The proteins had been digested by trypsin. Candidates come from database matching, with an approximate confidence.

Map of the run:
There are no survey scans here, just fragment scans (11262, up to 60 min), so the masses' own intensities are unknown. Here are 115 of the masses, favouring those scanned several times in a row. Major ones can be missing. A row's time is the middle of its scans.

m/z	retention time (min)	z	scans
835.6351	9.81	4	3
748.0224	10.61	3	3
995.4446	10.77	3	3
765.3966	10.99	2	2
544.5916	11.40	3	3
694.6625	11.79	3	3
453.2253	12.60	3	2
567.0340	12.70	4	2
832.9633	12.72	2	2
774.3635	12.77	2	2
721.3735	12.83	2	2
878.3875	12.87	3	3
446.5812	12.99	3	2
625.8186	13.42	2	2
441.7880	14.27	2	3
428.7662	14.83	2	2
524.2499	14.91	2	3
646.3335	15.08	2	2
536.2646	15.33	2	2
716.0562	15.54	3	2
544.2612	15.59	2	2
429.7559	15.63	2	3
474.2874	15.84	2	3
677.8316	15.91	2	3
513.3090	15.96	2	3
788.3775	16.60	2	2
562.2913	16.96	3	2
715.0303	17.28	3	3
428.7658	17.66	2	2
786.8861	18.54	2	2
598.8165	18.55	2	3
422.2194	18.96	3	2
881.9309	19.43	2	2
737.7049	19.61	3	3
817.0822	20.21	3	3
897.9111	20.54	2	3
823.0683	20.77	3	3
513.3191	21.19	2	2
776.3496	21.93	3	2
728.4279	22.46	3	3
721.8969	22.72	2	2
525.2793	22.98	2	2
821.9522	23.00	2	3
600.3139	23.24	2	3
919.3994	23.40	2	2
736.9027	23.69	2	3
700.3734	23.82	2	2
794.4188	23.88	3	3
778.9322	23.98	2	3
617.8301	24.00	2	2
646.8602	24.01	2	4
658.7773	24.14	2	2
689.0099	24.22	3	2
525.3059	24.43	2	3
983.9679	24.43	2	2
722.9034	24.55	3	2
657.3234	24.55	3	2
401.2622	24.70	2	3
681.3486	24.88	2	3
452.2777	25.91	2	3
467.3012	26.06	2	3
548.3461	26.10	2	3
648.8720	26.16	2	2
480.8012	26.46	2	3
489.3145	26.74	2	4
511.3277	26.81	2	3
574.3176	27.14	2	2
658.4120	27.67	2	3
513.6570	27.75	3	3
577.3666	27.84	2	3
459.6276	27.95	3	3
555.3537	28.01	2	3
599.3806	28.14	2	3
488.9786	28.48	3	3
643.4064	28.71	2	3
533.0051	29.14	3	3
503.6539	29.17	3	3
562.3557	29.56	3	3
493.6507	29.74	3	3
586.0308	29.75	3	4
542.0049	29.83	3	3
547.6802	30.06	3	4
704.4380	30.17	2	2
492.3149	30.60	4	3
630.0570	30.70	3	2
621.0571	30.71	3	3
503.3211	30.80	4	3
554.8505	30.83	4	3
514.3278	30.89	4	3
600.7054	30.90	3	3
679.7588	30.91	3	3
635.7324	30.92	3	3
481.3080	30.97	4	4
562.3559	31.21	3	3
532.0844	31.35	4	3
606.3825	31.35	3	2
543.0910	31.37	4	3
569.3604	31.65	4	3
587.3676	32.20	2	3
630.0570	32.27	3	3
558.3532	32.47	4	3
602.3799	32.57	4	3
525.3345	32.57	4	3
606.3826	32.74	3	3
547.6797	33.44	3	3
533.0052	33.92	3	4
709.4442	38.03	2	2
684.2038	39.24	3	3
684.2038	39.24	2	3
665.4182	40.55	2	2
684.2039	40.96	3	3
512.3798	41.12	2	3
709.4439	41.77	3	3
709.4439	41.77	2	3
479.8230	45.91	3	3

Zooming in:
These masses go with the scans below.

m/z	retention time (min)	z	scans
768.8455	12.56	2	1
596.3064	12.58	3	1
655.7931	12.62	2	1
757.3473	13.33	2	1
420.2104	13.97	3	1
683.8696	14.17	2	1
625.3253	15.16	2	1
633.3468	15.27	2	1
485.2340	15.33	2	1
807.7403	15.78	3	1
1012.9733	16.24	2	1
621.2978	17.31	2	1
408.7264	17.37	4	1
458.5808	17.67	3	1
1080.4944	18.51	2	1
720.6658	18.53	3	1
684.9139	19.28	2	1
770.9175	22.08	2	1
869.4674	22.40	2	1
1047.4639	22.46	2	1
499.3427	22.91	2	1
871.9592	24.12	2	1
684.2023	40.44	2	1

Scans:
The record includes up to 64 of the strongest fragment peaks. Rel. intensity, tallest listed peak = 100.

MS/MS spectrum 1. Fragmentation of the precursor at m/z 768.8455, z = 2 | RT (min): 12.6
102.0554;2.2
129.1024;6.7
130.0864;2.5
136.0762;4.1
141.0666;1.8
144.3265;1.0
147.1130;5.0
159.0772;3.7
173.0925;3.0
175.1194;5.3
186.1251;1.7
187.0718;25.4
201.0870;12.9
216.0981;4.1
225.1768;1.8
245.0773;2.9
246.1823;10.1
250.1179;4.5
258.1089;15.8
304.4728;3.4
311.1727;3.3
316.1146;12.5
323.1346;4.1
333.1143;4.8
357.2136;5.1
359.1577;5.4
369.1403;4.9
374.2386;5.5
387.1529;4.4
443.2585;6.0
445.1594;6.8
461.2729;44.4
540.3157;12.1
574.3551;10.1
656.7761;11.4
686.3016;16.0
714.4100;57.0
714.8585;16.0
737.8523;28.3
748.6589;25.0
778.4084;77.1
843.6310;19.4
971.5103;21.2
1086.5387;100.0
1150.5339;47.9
What each peak is: 147.1130 = y1 +K; 246.1823 = y2 +V; 374.2386 = y3 +Q; 461.2729 = y4 +S; 574.3551 = y5 +L; 778.4084 = y7 +GM[+15.9949]; 1150.5339 = y10 +DEQ; 187.0718 = b2 +GE; 258.1089 = b3 +A; 387.1529 = b4 +E; 129.1024 = y1-H2O; 130.0864 = y1-NH3; 357.2136 = y3-NH3; 443.2585 = y4-H2O; 1086.5387 = y10-CH4SO; 369.1403 = b4-H2O; 159.0772 = a2; 359.1577 = a4; 173.0925 = internal-EA-CO; 201.0870 = internal-EA; 216.0981 = internal-SQ; 245.0773 = internal-ED; 316.1146 = internal-AED; 445.1594 = internal-EAED; 102.0554 = Imm-E
Candidate sequences:
1. GEAEDEQGM[+15.9949]LSQVK - very high

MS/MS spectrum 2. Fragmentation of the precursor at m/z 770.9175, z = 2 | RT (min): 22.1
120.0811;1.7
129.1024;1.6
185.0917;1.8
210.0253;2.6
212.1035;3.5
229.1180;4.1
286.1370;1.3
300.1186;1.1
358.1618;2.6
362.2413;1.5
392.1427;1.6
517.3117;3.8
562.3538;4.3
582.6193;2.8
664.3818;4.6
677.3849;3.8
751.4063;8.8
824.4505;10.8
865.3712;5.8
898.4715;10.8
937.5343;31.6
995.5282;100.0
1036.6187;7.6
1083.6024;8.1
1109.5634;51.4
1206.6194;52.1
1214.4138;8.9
What each peak is: 362.2413 = y3 +SKK; 562.3538 = y5 +SL; 677.3849 = y6 +D; 824.4505 = y7 +F; 937.5343 = y8 +I; 1036.6187 = y9 +V; 229.1180 = b2 +ID; 358.1618 = b3 +E; 129.1024 = y1-H2O; 392.1427 = internal-DEF; 120.0811 = Imm-F
Candidate sequences:
1. IDEFVIFDSLSKK - very high

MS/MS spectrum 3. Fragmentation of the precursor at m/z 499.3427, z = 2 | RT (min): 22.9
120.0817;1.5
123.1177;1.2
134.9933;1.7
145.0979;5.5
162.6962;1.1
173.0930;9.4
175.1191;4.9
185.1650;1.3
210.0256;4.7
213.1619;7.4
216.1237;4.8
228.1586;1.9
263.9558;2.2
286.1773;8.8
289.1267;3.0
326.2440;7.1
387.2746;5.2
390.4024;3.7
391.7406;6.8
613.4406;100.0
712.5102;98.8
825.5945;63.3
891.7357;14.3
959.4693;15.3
What each peak is: 175.1191 = y1 +R; 387.2746 = y3 +VL; 613.4406 = y5 +LI; 712.5102 = y6 +V; 825.5945 = y7 +L; 173.0930 = b2 +TA; 286.1773 = b3 +L; 145.0979 = a2; 185.1650 = internal-LV-CO; 213.1619 = internal-LV; 326.2440 = internal-LVL
Candidate sequences:
1. TALVLIVLR - very high

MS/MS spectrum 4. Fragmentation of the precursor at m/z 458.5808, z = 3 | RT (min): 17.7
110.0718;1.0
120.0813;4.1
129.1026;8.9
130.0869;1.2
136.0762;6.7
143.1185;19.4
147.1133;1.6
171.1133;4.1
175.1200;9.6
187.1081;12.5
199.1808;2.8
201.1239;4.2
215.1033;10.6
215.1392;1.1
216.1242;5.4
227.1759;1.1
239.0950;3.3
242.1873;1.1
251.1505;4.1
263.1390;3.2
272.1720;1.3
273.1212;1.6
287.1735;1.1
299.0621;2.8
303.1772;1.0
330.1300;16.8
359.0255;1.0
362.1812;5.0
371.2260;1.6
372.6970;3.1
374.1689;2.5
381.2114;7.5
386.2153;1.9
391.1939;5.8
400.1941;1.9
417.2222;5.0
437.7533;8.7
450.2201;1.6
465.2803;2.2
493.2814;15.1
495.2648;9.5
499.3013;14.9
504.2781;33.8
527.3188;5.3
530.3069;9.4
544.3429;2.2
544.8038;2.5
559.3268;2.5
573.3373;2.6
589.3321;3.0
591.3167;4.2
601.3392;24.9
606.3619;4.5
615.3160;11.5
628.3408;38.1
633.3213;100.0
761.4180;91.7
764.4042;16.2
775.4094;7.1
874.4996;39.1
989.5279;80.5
What each peak is: 175.1200 = y1 +R; 391.1939 = y3 +TD; 504.2781 = y4 +L; 633.3213 = y5 +E; 761.4180 = y6 +K; 381.2114 = y6++; 874.4996 = y7 +L; 437.7533 = y7++; 989.5279 = y8 +D; 495.2648 = y8++; 544.8038 = y9++ +V; 171.1133 = b2 +AV; 273.1212 = y2-NH3; 374.1689 = y3-NH3; 615.3160 = y5-H2O; 372.6970 = y6-NH3++; 143.1185 = a2; 187.1081 = internal-VD-CO; 215.1033 = internal-VD; 215.1392 = internal-LT; 242.1873 = internal-LK; 330.1300 = internal-DVD
Candidate sequences:
1. AVDVDLKELTDR - very high
Probably mixed in: HLEIIYAINQR, charge 3, m/z 457.26; its peaks: 251.1505 = b2; 303.1772 = y2; 417.2222 = y3; 493.2814 = b4; 530.3069 = y4; 601.3392 = y5; 606.3619 = b5; 764.4042 = y6

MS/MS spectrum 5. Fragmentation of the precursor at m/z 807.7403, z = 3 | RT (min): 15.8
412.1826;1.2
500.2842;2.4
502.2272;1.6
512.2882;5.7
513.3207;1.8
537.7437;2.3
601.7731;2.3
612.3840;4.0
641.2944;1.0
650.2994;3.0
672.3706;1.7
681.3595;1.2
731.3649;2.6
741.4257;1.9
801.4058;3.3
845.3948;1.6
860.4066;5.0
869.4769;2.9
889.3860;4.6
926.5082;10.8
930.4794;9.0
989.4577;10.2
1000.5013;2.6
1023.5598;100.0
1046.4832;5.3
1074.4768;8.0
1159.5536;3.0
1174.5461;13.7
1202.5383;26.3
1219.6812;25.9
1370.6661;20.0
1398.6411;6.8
What each peak is: 612.3840 = y6; 741.4257 = y7 +E; 869.4769 = y9 +GA; 926.5082 = y10 +G; 1023.5598 = y11 +P; 512.2882 = y11++; 1219.6812 = y13 +PV; 502.2272 = b10++; 1074.4768 = b11 +A; 537.7437 = b11++; 1202.5383 = b12 +Q; 601.7731 = b12++; 650.2994 = b13++ +P; 641.2944 = b13-H2O++; 1046.4832 = a11; 1174.5461 = a12; 412.1826 = internal-PGGAE
Candidate sequences:
1. GTRPGPYC[+57.0215]GGAQPVPGGAEVGLPAR - high

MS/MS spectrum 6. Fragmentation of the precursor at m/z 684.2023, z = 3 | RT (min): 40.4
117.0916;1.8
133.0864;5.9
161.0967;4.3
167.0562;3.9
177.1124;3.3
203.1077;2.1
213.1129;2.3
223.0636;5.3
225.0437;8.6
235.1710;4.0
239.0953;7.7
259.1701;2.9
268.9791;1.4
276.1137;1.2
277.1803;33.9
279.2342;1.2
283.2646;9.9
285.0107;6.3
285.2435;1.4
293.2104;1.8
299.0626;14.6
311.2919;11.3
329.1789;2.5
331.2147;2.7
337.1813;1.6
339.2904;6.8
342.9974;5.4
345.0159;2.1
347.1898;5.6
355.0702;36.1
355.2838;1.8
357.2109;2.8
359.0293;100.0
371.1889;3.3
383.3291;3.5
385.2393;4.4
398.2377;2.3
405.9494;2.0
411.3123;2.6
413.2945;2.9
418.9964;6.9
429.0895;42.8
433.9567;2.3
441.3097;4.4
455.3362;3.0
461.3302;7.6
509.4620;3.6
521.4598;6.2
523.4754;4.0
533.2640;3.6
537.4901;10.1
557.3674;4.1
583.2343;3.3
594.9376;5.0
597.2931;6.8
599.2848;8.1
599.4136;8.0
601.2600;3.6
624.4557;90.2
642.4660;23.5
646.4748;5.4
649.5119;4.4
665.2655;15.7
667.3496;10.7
What each peak is: no assignments
Candidate sequences: no peptide assigned

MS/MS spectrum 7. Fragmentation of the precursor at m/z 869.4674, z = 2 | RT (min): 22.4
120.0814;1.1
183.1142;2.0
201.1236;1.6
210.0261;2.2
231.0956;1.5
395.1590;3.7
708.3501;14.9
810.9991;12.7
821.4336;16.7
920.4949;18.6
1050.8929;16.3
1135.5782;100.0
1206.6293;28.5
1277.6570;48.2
What each peak is: 708.3501 = y6; 821.4336 = y7 +L; 920.4949 = y8 +V; 1135.5782 = y10 +SQ; 1206.6293 = y11 +A; 1277.6570 = y12 +A; 201.1236 = b2 +VT; 183.1142 = b2-H2O; 120.0814 = Imm-F
Candidate sequences:
1. VTLFAASQVLNSGQFR - high

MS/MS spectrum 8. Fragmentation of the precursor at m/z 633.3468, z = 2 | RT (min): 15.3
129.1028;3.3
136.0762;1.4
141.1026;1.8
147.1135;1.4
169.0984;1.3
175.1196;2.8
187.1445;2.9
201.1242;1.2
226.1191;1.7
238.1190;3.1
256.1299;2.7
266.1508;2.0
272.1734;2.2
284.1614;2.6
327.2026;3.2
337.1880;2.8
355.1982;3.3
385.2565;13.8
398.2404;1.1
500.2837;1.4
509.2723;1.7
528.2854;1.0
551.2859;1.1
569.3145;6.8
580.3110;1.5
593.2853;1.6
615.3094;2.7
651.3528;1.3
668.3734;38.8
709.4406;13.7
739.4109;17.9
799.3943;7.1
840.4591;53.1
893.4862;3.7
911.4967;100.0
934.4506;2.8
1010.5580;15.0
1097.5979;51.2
What each peak is: 175.1196 = y1 +R; 272.1734 = y2 +P; 385.2565 = y3 +L; 500.2837 = y4 +D; 668.3734 = y6 +PA; 739.4109 = y7 +A; 840.4591 = y8 +T; 911.4967 = y9 +A; 1010.5580 = y10 +V; 1097.5979 = y11 +S; 169.0984 = b2 +AP; 256.1299 = b3 +S; 355.1982 = b4 +V; 651.3528 = y6-NH3; 893.4862 = y9-H2O; 238.1190 = b3-H2O; 337.1880 = b4-H2O; 509.2723 = b6-H2O; 580.3110 = b7-H2O; 141.1026 = a2; 327.2026 = a4; 266.1508 = internal-PSV-H2O; 284.1614 = internal-PSV
Candidate sequences:
1. APSVATAPADLPR - very high

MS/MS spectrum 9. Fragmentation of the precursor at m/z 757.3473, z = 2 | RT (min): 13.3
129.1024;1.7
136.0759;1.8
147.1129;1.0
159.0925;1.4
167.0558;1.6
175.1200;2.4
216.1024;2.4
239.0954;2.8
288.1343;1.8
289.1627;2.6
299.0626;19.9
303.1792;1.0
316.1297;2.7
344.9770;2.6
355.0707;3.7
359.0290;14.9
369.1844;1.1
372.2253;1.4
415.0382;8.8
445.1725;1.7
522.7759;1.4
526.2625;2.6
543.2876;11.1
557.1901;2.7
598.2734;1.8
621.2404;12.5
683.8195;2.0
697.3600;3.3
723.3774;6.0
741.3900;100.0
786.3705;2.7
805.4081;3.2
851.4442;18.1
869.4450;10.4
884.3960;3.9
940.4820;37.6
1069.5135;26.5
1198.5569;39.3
What each peak is: 175.1200 = y1 +R; 543.2876 = y5; 741.3900 = y7 +PT; 869.4450 = y8 +Q; 940.4820 = y9 +A; 1069.5135 = y10 +E; 1198.5569 = y11 +E; 316.1297 = b2 +WE; 445.1725 = b3 +E; 526.2625 = y5-NH3; 723.3774 = y7-H2O; 851.4442 = y8-H2O; 288.1343 = a2; 159.0925 = Imm-W
Candidate sequences:
1. WEEEAQPTPAAER - very high

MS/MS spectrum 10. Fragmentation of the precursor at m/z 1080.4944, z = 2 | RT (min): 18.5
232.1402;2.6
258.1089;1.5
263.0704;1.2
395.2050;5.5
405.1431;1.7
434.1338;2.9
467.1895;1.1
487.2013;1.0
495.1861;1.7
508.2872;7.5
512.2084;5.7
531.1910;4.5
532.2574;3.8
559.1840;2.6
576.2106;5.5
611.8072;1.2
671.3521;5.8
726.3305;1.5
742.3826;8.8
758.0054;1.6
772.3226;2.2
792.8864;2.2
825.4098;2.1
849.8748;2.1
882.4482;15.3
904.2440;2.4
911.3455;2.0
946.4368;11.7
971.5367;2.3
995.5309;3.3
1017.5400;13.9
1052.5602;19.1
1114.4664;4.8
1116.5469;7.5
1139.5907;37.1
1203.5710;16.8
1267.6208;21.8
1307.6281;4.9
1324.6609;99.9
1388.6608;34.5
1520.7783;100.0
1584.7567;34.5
What each peak is: 232.1402 = y2 +GR; 395.2050 = y3 +Y; 508.2872 = y4 +L; 671.3521 = y5 +Y; 742.3826 = y6 +A; 946.4368 = y8 +GM[+15.9949]; 1116.5469 = y10 +GL; 1203.5710 = y11 +S; 1388.6608 = y13 +GQ; 1584.7567 = y15 +PV; 792.8864 = y15++; 258.1089 = b3 +AAD; 405.1431 = b4 +M[+15.9949]; 576.2106 = b6 +GN; 772.3226 = b8 +PV; 882.4482 = y8-CH4SO; 995.5309 = y9-CH4SO; 1324.6609 = y13-CH4SO; 1520.7783 = y15-CH4SO; 512.2084 = b6-CH4SO; 559.1840 = b6-NH3; 434.1338 = internal-DM[+15.9949]GN
Candidate sequences:
1. AADM[+15.9949]GNPVGQSGLGM[+15.9949]AYLYGR - very high

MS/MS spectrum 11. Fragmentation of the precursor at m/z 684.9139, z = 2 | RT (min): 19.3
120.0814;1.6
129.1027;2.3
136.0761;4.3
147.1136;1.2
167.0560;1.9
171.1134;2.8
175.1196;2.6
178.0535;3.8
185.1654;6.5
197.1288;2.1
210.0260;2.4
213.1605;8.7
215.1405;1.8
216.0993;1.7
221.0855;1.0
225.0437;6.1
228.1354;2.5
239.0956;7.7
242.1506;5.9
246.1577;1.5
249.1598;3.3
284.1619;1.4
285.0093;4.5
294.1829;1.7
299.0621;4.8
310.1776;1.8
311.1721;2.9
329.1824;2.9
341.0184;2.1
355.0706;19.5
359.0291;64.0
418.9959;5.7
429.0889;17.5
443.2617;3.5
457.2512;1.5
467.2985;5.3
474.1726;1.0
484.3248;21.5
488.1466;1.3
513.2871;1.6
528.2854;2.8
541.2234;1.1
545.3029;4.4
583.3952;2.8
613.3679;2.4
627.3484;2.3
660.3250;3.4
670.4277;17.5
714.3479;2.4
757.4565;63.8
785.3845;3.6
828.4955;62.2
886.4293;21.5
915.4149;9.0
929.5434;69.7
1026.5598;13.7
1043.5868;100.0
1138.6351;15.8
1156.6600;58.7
What each peak is: 175.1196 = y1 +R; 484.3248 = y4 +PVL; 583.3952 = y5 +V; 670.4277 = y6 +S; 757.4565 = y7 +S; 828.4955 = y8 +A; 929.5434 = y9 +T; 1043.5868 = y10 +N; 1156.6600 = y11 +I; 213.1605 = b2 +LV; 467.2985 = y4-NH3; 1026.5598 = y10-NH3; 513.2871 = y10-H2O++; 185.1654 = a2; 197.1288 = internal-VP; 216.0993 = internal-NT; 228.1354 = internal-IN; 284.1619 = internal-SVP; 311.1721 = internal-INT-H2O; 329.1824 = internal-INT
Candidate sequences:
1. LVINTASSVPVLR - very high
Probably mixed in: VAALQTAADAFYK, charge 2, m/z 684.86; its peaks: 147.1136 = y1; 171.1134 = b2; 242.1506 = b3; 310.1776 = y2; 528.2854 = y4; 714.3479 = y6; 785.3845 = y7; 886.4293 = y8

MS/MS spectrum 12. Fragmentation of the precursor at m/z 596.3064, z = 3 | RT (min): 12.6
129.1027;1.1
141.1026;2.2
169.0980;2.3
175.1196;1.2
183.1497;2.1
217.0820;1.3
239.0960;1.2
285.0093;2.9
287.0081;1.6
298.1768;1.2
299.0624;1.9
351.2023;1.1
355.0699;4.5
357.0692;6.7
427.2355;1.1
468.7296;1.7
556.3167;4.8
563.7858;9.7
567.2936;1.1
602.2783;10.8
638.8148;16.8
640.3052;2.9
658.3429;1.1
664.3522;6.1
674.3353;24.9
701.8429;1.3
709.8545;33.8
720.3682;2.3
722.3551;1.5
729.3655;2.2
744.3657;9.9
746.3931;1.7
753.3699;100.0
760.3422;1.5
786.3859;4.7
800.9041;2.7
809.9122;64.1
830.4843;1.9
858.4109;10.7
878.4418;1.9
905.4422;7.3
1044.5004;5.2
What each peak is: 175.1196 = y1 +R; 746.3931 = y7; 638.8148 = y13++; 674.3353 = y14++ +A; 709.8545 = y15++ +A; 753.3699 = y16++ +S; 809.9122 = y17++ +L; 169.0980 = b2 +AP; 729.3655 = y7-NH3; 858.4109 = y8-NH3; 1044.5004 = y10-NH3; 744.3657 = y16-H2O++; 800.9041 = y17-H2O++; 351.2023 = b4-H2O; 141.1026 = a2; 298.1768 = internal-PLS
Candidate sequences:
1. APLSAASGASVEATGEGRR - high

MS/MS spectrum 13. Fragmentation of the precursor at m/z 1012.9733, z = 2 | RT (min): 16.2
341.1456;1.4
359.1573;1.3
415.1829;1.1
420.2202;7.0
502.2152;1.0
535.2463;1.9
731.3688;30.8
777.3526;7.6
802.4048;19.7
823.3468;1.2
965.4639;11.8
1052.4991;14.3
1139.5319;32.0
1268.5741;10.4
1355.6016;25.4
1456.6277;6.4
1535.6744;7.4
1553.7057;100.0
What each peak is: 420.2202 = y4; 535.2463 = y5 +D; 731.3688 = y7 +PV; 802.4048 = y8 +A; 965.4639 = y9 +Y; 1052.4991 = y10 +S; 1139.5319 = y11 +S; 1268.5741 = y12 +E; 1355.6016 = y13 +S; 1553.7057 = y15 +PT; 777.3526 = y15++; 359.1573 = b4; 341.1456 = b4-H2O; 415.1829 = internal-PTSE; 502.2152 = internal-PTSES
Candidate sequences:
1. SSSPLPTSESSYAPVDASSR - very high

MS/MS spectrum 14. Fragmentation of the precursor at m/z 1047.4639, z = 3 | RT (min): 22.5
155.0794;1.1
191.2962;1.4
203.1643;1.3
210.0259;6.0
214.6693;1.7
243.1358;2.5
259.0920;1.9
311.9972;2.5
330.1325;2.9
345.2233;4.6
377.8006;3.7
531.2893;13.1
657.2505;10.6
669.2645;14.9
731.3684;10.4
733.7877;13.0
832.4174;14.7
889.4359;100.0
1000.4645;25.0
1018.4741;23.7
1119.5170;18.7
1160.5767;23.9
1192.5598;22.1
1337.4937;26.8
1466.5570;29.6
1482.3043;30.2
What each peak is: 345.2233 = y3 +GIR; 531.2893 = y5 +GE; 731.3684 = y7 +AE; 832.4174 = y8 +T; 889.4359 = y9 +G; 1018.4741 = y10 +E; 1119.5170 = y11 +T; 669.2645 = b14++; 1466.5570 = b15 +E; 733.7877 = b15++; 1000.4645 = y10-H2O; 243.1358 = internal-EL; 259.0920 = internal-EE
Candidate sequences:
1. EGDGGAPHGEETAEELLEEATEGTAEGEGIR - high

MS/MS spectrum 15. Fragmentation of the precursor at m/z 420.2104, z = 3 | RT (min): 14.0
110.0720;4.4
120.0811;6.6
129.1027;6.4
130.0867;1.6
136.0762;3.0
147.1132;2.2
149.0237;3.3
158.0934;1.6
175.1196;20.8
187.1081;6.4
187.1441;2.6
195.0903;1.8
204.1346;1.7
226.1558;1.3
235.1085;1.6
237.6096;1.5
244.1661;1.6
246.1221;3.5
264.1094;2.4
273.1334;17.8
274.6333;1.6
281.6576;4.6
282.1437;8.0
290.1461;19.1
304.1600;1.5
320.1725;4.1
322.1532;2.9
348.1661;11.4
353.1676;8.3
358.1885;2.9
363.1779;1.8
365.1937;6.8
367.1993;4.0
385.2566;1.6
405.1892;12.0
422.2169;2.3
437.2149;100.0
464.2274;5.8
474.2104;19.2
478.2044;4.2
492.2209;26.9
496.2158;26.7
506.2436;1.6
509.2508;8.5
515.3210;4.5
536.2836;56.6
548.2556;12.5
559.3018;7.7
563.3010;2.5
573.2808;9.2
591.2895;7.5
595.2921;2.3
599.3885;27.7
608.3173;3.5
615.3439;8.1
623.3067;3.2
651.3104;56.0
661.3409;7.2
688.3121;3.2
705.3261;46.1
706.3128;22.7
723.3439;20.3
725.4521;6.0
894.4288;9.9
What each peak is: 175.1196 = y1 +R; 290.1461 = y2 +D; 437.2149 = y3 +F; 536.2836 = y4 +V; 651.3104 = y5 +D; 894.4288 = y8 +GSV; 365.1937 = b3 +QVH; 422.2169 = b4 +G; 509.2508 = b5 +S; 608.3173 = b6 +V; 723.3439 = b7 +D; 158.0934 = y1-NH3; 348.1661 = b3-NH3; 405.1892 = b4-NH3; 492.2209 = b5-NH3; 246.1221 = b5-H2O++; 591.2895 = b6-NH3; 705.3261 = b7-H2O; 706.3128 = b7-NH3; 353.1676 = b7-H2O++; 187.1081 = internal-SV; 110.0720 = Imm-H; 120.0811 = Imm-F
Candidate sequences:
1. QVHGSVDVFDR - very high

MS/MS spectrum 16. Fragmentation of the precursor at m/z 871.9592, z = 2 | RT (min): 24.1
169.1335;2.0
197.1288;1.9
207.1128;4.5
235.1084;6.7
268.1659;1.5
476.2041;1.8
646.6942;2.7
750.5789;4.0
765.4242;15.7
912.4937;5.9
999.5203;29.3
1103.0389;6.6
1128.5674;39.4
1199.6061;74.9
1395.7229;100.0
What each peak is: 765.4242 = y7; 912.4937 = y8 +F; 999.5203 = y9 +S; 1128.5674 = y10 +E; 1199.6061 = y11 +A; 1395.7229 = y13 +PV; 235.1084 = b2 +AY; 207.1128 = a2; 169.1335 = internal-PV-CO; 197.1288 = internal-PV; 268.1659 = internal-PVA
Candidate sequences:
1. AYLPVAESFGFTTALR - high

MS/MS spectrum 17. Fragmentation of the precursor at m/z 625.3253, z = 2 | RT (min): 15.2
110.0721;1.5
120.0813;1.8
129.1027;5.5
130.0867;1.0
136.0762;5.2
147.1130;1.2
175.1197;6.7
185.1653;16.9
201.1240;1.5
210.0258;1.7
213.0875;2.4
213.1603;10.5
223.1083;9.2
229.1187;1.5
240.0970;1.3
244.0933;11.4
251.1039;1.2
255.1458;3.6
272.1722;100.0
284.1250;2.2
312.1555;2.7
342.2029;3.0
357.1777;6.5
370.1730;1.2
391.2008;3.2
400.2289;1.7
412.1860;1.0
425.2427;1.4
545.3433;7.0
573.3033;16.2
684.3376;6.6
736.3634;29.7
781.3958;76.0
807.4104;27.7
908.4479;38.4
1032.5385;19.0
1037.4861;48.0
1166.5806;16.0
What each peak is: 175.1197 = y1 +R; 272.1722 = y2 +P; 573.3033 = y5 +SVD; 736.3634 = y6 +Y; 908.4479 = y8 +TA; 1037.4861 = y9 +E; 213.1603 = b2 +LV; 342.2029 = b3 +E; 255.1458 = y2-NH3; 370.1730 = y3-NH3; 425.2427 = b4-H2O; 185.1653 = a2; 201.1240 = internal-VE-CO; 213.0875 = internal-DP; 223.1083 = internal-YS-CO; 229.1187 = internal-VE; 251.1039 = internal-YS; 312.1555 = internal-VDP; 136.0762 = Imm-Y
Candidate sequences:
1. LVETAYSVDPR - very high

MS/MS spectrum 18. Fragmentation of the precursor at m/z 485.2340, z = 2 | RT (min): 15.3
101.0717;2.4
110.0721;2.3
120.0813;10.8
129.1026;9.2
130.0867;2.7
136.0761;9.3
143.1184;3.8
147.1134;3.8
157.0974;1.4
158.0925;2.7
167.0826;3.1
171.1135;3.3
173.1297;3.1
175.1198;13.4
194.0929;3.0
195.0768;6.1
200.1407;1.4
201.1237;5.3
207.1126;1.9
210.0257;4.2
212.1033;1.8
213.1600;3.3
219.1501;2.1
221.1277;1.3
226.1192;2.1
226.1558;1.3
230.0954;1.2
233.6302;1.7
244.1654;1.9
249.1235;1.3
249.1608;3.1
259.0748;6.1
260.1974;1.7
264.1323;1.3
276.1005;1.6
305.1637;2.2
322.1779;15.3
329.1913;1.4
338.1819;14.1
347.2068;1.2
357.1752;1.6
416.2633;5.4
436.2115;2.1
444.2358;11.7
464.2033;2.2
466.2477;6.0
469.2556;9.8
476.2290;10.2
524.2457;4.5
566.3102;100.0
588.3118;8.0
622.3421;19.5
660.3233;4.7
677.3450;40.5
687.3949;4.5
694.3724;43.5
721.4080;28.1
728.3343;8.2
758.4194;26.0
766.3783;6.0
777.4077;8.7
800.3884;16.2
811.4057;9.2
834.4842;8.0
What each peak is: 175.1198 = y1 +R; 469.2556 = y3 +FF; 566.3102 = y4 +P; 694.3724 = y5 +Q; 276.1005 = b2 +QM[+15.9949]; 158.0925 = y1-NH3; 305.1637 = y2-NH3; 677.3450 = y5-NH3; 777.4077 = y6-CH4SO; 212.1033 = b2-CH4SO; 259.0748 = b2-NH3; 101.0717 = a1; 476.2290 = prec-H2O++; 226.1192 = internal-QP; 120.0813 = Imm-F
Candidate sequences:
1. QM[+15.9949]QPFFR - very high

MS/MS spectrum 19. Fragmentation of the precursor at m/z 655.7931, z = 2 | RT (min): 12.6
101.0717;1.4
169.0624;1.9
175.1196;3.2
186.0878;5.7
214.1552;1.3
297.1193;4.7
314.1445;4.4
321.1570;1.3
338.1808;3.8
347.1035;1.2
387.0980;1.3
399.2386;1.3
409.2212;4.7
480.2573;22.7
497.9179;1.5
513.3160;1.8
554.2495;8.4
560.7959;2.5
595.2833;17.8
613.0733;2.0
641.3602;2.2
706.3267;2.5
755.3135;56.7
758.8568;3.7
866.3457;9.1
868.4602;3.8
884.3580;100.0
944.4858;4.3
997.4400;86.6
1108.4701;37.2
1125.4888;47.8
What each peak is: 175.1196 = y1 +R; 338.1808 = y2 +Y; 409.2212 = y3 +A; 480.2573 = y4 +A; 595.2833 = y5 +D; 755.3135 = y6 +C[+57.0215]; 884.3580 = y7 +E; 997.4400 = y8 +L; 1125.4888 = y9 +Q; 186.0878 = b2 +GQ; 314.1445 = b3 +Q; 321.1570 = y2-NH3; 866.3457 = y7-H2O; 1108.4701 = y9-NH3; 554.2495 = y9-H2O++; 169.0624 = b2-NH3; 297.1193 = b3-NH3; 347.1035 = internal-C[+57.0215]DA; 101.0717 = Imm-Q
Candidate sequences:
1. GQQLEC[+57.0215]DAAYR - very high

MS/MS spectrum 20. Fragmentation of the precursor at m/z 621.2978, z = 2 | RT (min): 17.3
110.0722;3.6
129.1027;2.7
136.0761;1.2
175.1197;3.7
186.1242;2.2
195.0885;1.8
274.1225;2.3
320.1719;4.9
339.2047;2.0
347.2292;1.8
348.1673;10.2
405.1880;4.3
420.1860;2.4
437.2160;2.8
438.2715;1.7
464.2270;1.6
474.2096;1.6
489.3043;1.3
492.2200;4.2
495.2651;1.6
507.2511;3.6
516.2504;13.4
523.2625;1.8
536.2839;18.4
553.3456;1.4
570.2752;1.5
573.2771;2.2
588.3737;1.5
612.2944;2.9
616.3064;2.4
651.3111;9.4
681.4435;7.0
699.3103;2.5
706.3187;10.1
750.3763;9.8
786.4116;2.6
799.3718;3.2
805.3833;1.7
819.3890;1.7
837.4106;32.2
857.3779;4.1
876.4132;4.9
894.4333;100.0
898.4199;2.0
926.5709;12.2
Against scan 15, the neutral mass is about 17.03 Da lighter. The peaks in common include that scan's y1, y3, y4, y5 and y8. Shifted by that mass: that scan's b3 to 348.1673, b4 to 405.1880, b5 to 492.2200, b7 to 706.3187.
What each peak is: 175.1197 = y1 +R; 437.2160 = y3 +FD; 536.2839 = y4 +V; 651.3111 = y5 +D; 750.3763 = y6 +V; 837.4106 = y7 +S; 894.4333 = y8 +G; 516.2504 = y9++ +H; 348.1673 = b3 +[-17.0265]-QVH; 405.1880 = b4 +G; 492.2200 = b5 +S; 706.3187 = b7 +VD; 805.3833 = b8 +V; 420.1860 = y3-NH3; 876.4132 = y8-H2O; 507.2511 = y9-H2O++; 474.2096 = b5-H2O; 573.2771 = b6-H2O; 320.1719 = a3; 464.2270 = a5; 612.2944 = prec-H2O++; 195.0885 = internal-HG; 110.0722 = Imm-H
Candidate sequences:
1. [-17.0265]-QVHGSVDVFDR - very high

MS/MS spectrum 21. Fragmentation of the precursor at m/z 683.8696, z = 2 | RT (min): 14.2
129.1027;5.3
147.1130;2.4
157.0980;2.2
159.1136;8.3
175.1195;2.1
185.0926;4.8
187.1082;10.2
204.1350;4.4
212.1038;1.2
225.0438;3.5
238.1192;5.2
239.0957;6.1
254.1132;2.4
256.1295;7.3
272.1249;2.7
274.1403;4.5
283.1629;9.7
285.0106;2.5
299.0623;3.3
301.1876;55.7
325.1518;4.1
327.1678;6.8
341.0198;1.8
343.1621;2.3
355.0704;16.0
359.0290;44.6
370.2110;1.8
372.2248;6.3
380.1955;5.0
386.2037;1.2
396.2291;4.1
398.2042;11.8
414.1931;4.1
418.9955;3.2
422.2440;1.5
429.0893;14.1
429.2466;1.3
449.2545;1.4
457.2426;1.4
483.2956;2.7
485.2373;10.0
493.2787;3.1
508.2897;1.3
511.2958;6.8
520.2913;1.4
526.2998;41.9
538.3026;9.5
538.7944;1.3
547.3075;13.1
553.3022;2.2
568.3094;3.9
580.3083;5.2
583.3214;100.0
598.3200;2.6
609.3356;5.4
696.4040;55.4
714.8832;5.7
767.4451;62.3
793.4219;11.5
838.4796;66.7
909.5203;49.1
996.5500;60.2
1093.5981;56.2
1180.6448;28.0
What each peak is: 147.1130 = y1 +K; 204.1350 = y2 +G; 301.1876 = y3 +P; 372.2248 = y4 +A; 429.2466 = y5 +G; 526.2998 = y6 +P; 583.3214 = y7 +G; 696.4040 = y8 +L; 767.4451 = y9 +A; 838.4796 = y10 +A; 909.5203 = y11 +A; 996.5500 = y12 +S; 1093.5981 = y13 +P; 547.3075 = y13++; 1180.6448 = y14 +S; 187.1082 = b2 +SV; 274.1403 = b3 +S; 129.1027 = y1-H2O; 538.3026 = y13-H2O++; 538.7944 = y13-NH3++; 256.1295 = b3-H2O; 159.1136 = a2; 157.0980 = internal-SP-CO; 185.0926 = internal-SP; 212.1038 = internal-GPG; 254.1132 = internal-SPS-H2O; 272.1249 = internal-SPS; 327.1678 = internal-PSAA; 343.1621 = internal-SPSA; 380.1955 = internal-PGAPG; 398.2042 = internal-PSAAA
Candidate sequences:
1. SVSPSAAALGPGAPGK - very high

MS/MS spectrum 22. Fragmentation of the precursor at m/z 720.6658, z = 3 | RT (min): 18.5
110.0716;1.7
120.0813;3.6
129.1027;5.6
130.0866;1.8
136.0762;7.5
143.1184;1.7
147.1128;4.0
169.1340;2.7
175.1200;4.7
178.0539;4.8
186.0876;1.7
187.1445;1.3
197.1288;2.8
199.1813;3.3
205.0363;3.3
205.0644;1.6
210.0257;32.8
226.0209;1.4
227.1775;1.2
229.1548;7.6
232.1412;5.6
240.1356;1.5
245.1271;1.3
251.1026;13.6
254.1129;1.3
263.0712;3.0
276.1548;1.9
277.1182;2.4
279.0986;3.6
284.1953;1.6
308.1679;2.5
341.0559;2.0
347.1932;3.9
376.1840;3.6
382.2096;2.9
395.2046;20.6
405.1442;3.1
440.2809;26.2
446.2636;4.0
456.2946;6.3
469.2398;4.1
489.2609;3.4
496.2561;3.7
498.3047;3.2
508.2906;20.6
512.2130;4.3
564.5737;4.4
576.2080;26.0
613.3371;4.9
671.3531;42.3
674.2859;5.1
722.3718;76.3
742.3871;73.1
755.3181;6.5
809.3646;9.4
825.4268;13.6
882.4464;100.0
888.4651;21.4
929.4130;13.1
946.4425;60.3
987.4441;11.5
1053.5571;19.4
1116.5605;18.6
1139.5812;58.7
The same neutral mass as scan 10, in a different charge state and at about the same time. Recurring here: that scan's b6, y2, y3, y4, y5, y6, y8 and y10.
What each peak is: 175.1200 = y1 +R; 232.1412 = y2 +G; 395.2046 = y3 +Y; 508.2906 = y4 +L; 671.3531 = y5 +Y; 742.3871 = y6 +A; 946.4425 = y8 +GM[+15.9949]; 1116.5605 = y10 +GL; 405.1442 = b4; 576.2080 = b6 +GN; 825.4268 = y7-CH4SO; 882.4464 = y8-CH4SO; 929.4130 = y8-NH3; 1139.5812 = y11-CH4SO; 512.2130 = b6-CH4SO; 382.2096 = internal-PVGQ; 469.2398 = internal-PVGQS; 136.0762 = Imm-Y
Candidate sequences:
1. AADM[+15.9949]GNPVGQSGLGM[+15.9949]AYLYGR - very high

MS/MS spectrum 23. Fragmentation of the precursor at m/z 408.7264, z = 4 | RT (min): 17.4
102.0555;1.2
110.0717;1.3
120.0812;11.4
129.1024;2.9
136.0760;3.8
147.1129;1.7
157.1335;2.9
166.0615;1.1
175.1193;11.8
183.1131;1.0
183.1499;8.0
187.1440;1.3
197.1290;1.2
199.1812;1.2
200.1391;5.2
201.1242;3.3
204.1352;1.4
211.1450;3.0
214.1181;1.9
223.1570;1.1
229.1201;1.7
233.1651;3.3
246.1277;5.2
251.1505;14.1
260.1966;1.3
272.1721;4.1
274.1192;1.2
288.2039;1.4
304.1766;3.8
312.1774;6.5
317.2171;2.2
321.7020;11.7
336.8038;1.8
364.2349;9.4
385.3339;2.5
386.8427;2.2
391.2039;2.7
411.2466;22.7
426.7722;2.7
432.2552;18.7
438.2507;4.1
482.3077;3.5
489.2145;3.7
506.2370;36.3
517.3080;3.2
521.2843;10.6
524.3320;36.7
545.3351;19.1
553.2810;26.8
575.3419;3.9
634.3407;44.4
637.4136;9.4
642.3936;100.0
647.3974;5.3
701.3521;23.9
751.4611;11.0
What each peak is: 175.1193 = y1 +R; 312.1774 = y2 +H; 411.2466 = y3 +V; 524.3320 = y4 +L; 637.4136 = y5 +L; 751.4611 = y6 +N; 251.1505 = b2 +IH; 364.2349 = b3 +L; 223.1570 = a2; 102.0555 = Imm-E; 110.0717 = Imm-H
Candidate sequences:
1. IHLSSDEVNLLVHR - very high

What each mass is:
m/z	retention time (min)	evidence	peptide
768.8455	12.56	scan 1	GEAEDEQGM[+15.9949]LSQVK
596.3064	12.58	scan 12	APLSAASGASVEATGEGRR
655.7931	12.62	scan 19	GQQLEC[+57.0215]DAAYR
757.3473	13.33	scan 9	WEEEAQPTPAAER
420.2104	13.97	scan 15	QVHGSVDVFDR
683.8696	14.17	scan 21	SVSPSAAALGPGAPGK
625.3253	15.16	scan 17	LVETAYSVDPR
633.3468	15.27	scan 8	APSVATAPADLPR
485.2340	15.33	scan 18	QM[+15.9949]QPFFR
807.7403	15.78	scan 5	GTRPGPYC[+57.0215]GGAQPVPGGAEVGLPAR
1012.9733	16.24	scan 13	SSSPLPTSESSYAPVDASSR
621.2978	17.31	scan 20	[-17.0265]-QVHGSVDVFDR
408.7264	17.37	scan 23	IHLSSDEVNLLVHR
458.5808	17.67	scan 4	AVDVDLKELTDR
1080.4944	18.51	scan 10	AADM[+15.9949]GNPVGQSGLGM[+15.9949]AYLYGR
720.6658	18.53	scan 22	AADM[+15.9949]GNPVGQSGLGM[+15.9949]AYLYGR
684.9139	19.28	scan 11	LVINTASSVPVLR
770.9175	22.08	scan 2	IDEFVIFDSLSKK
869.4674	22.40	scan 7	VTLFAASQVLNSGQFR
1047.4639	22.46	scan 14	EGDGGAPHGEETAEELLEEATEGTAEGEGIR
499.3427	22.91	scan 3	TALVLIVLR
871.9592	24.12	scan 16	AYLPVAESFGFTTALR
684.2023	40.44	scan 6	unknown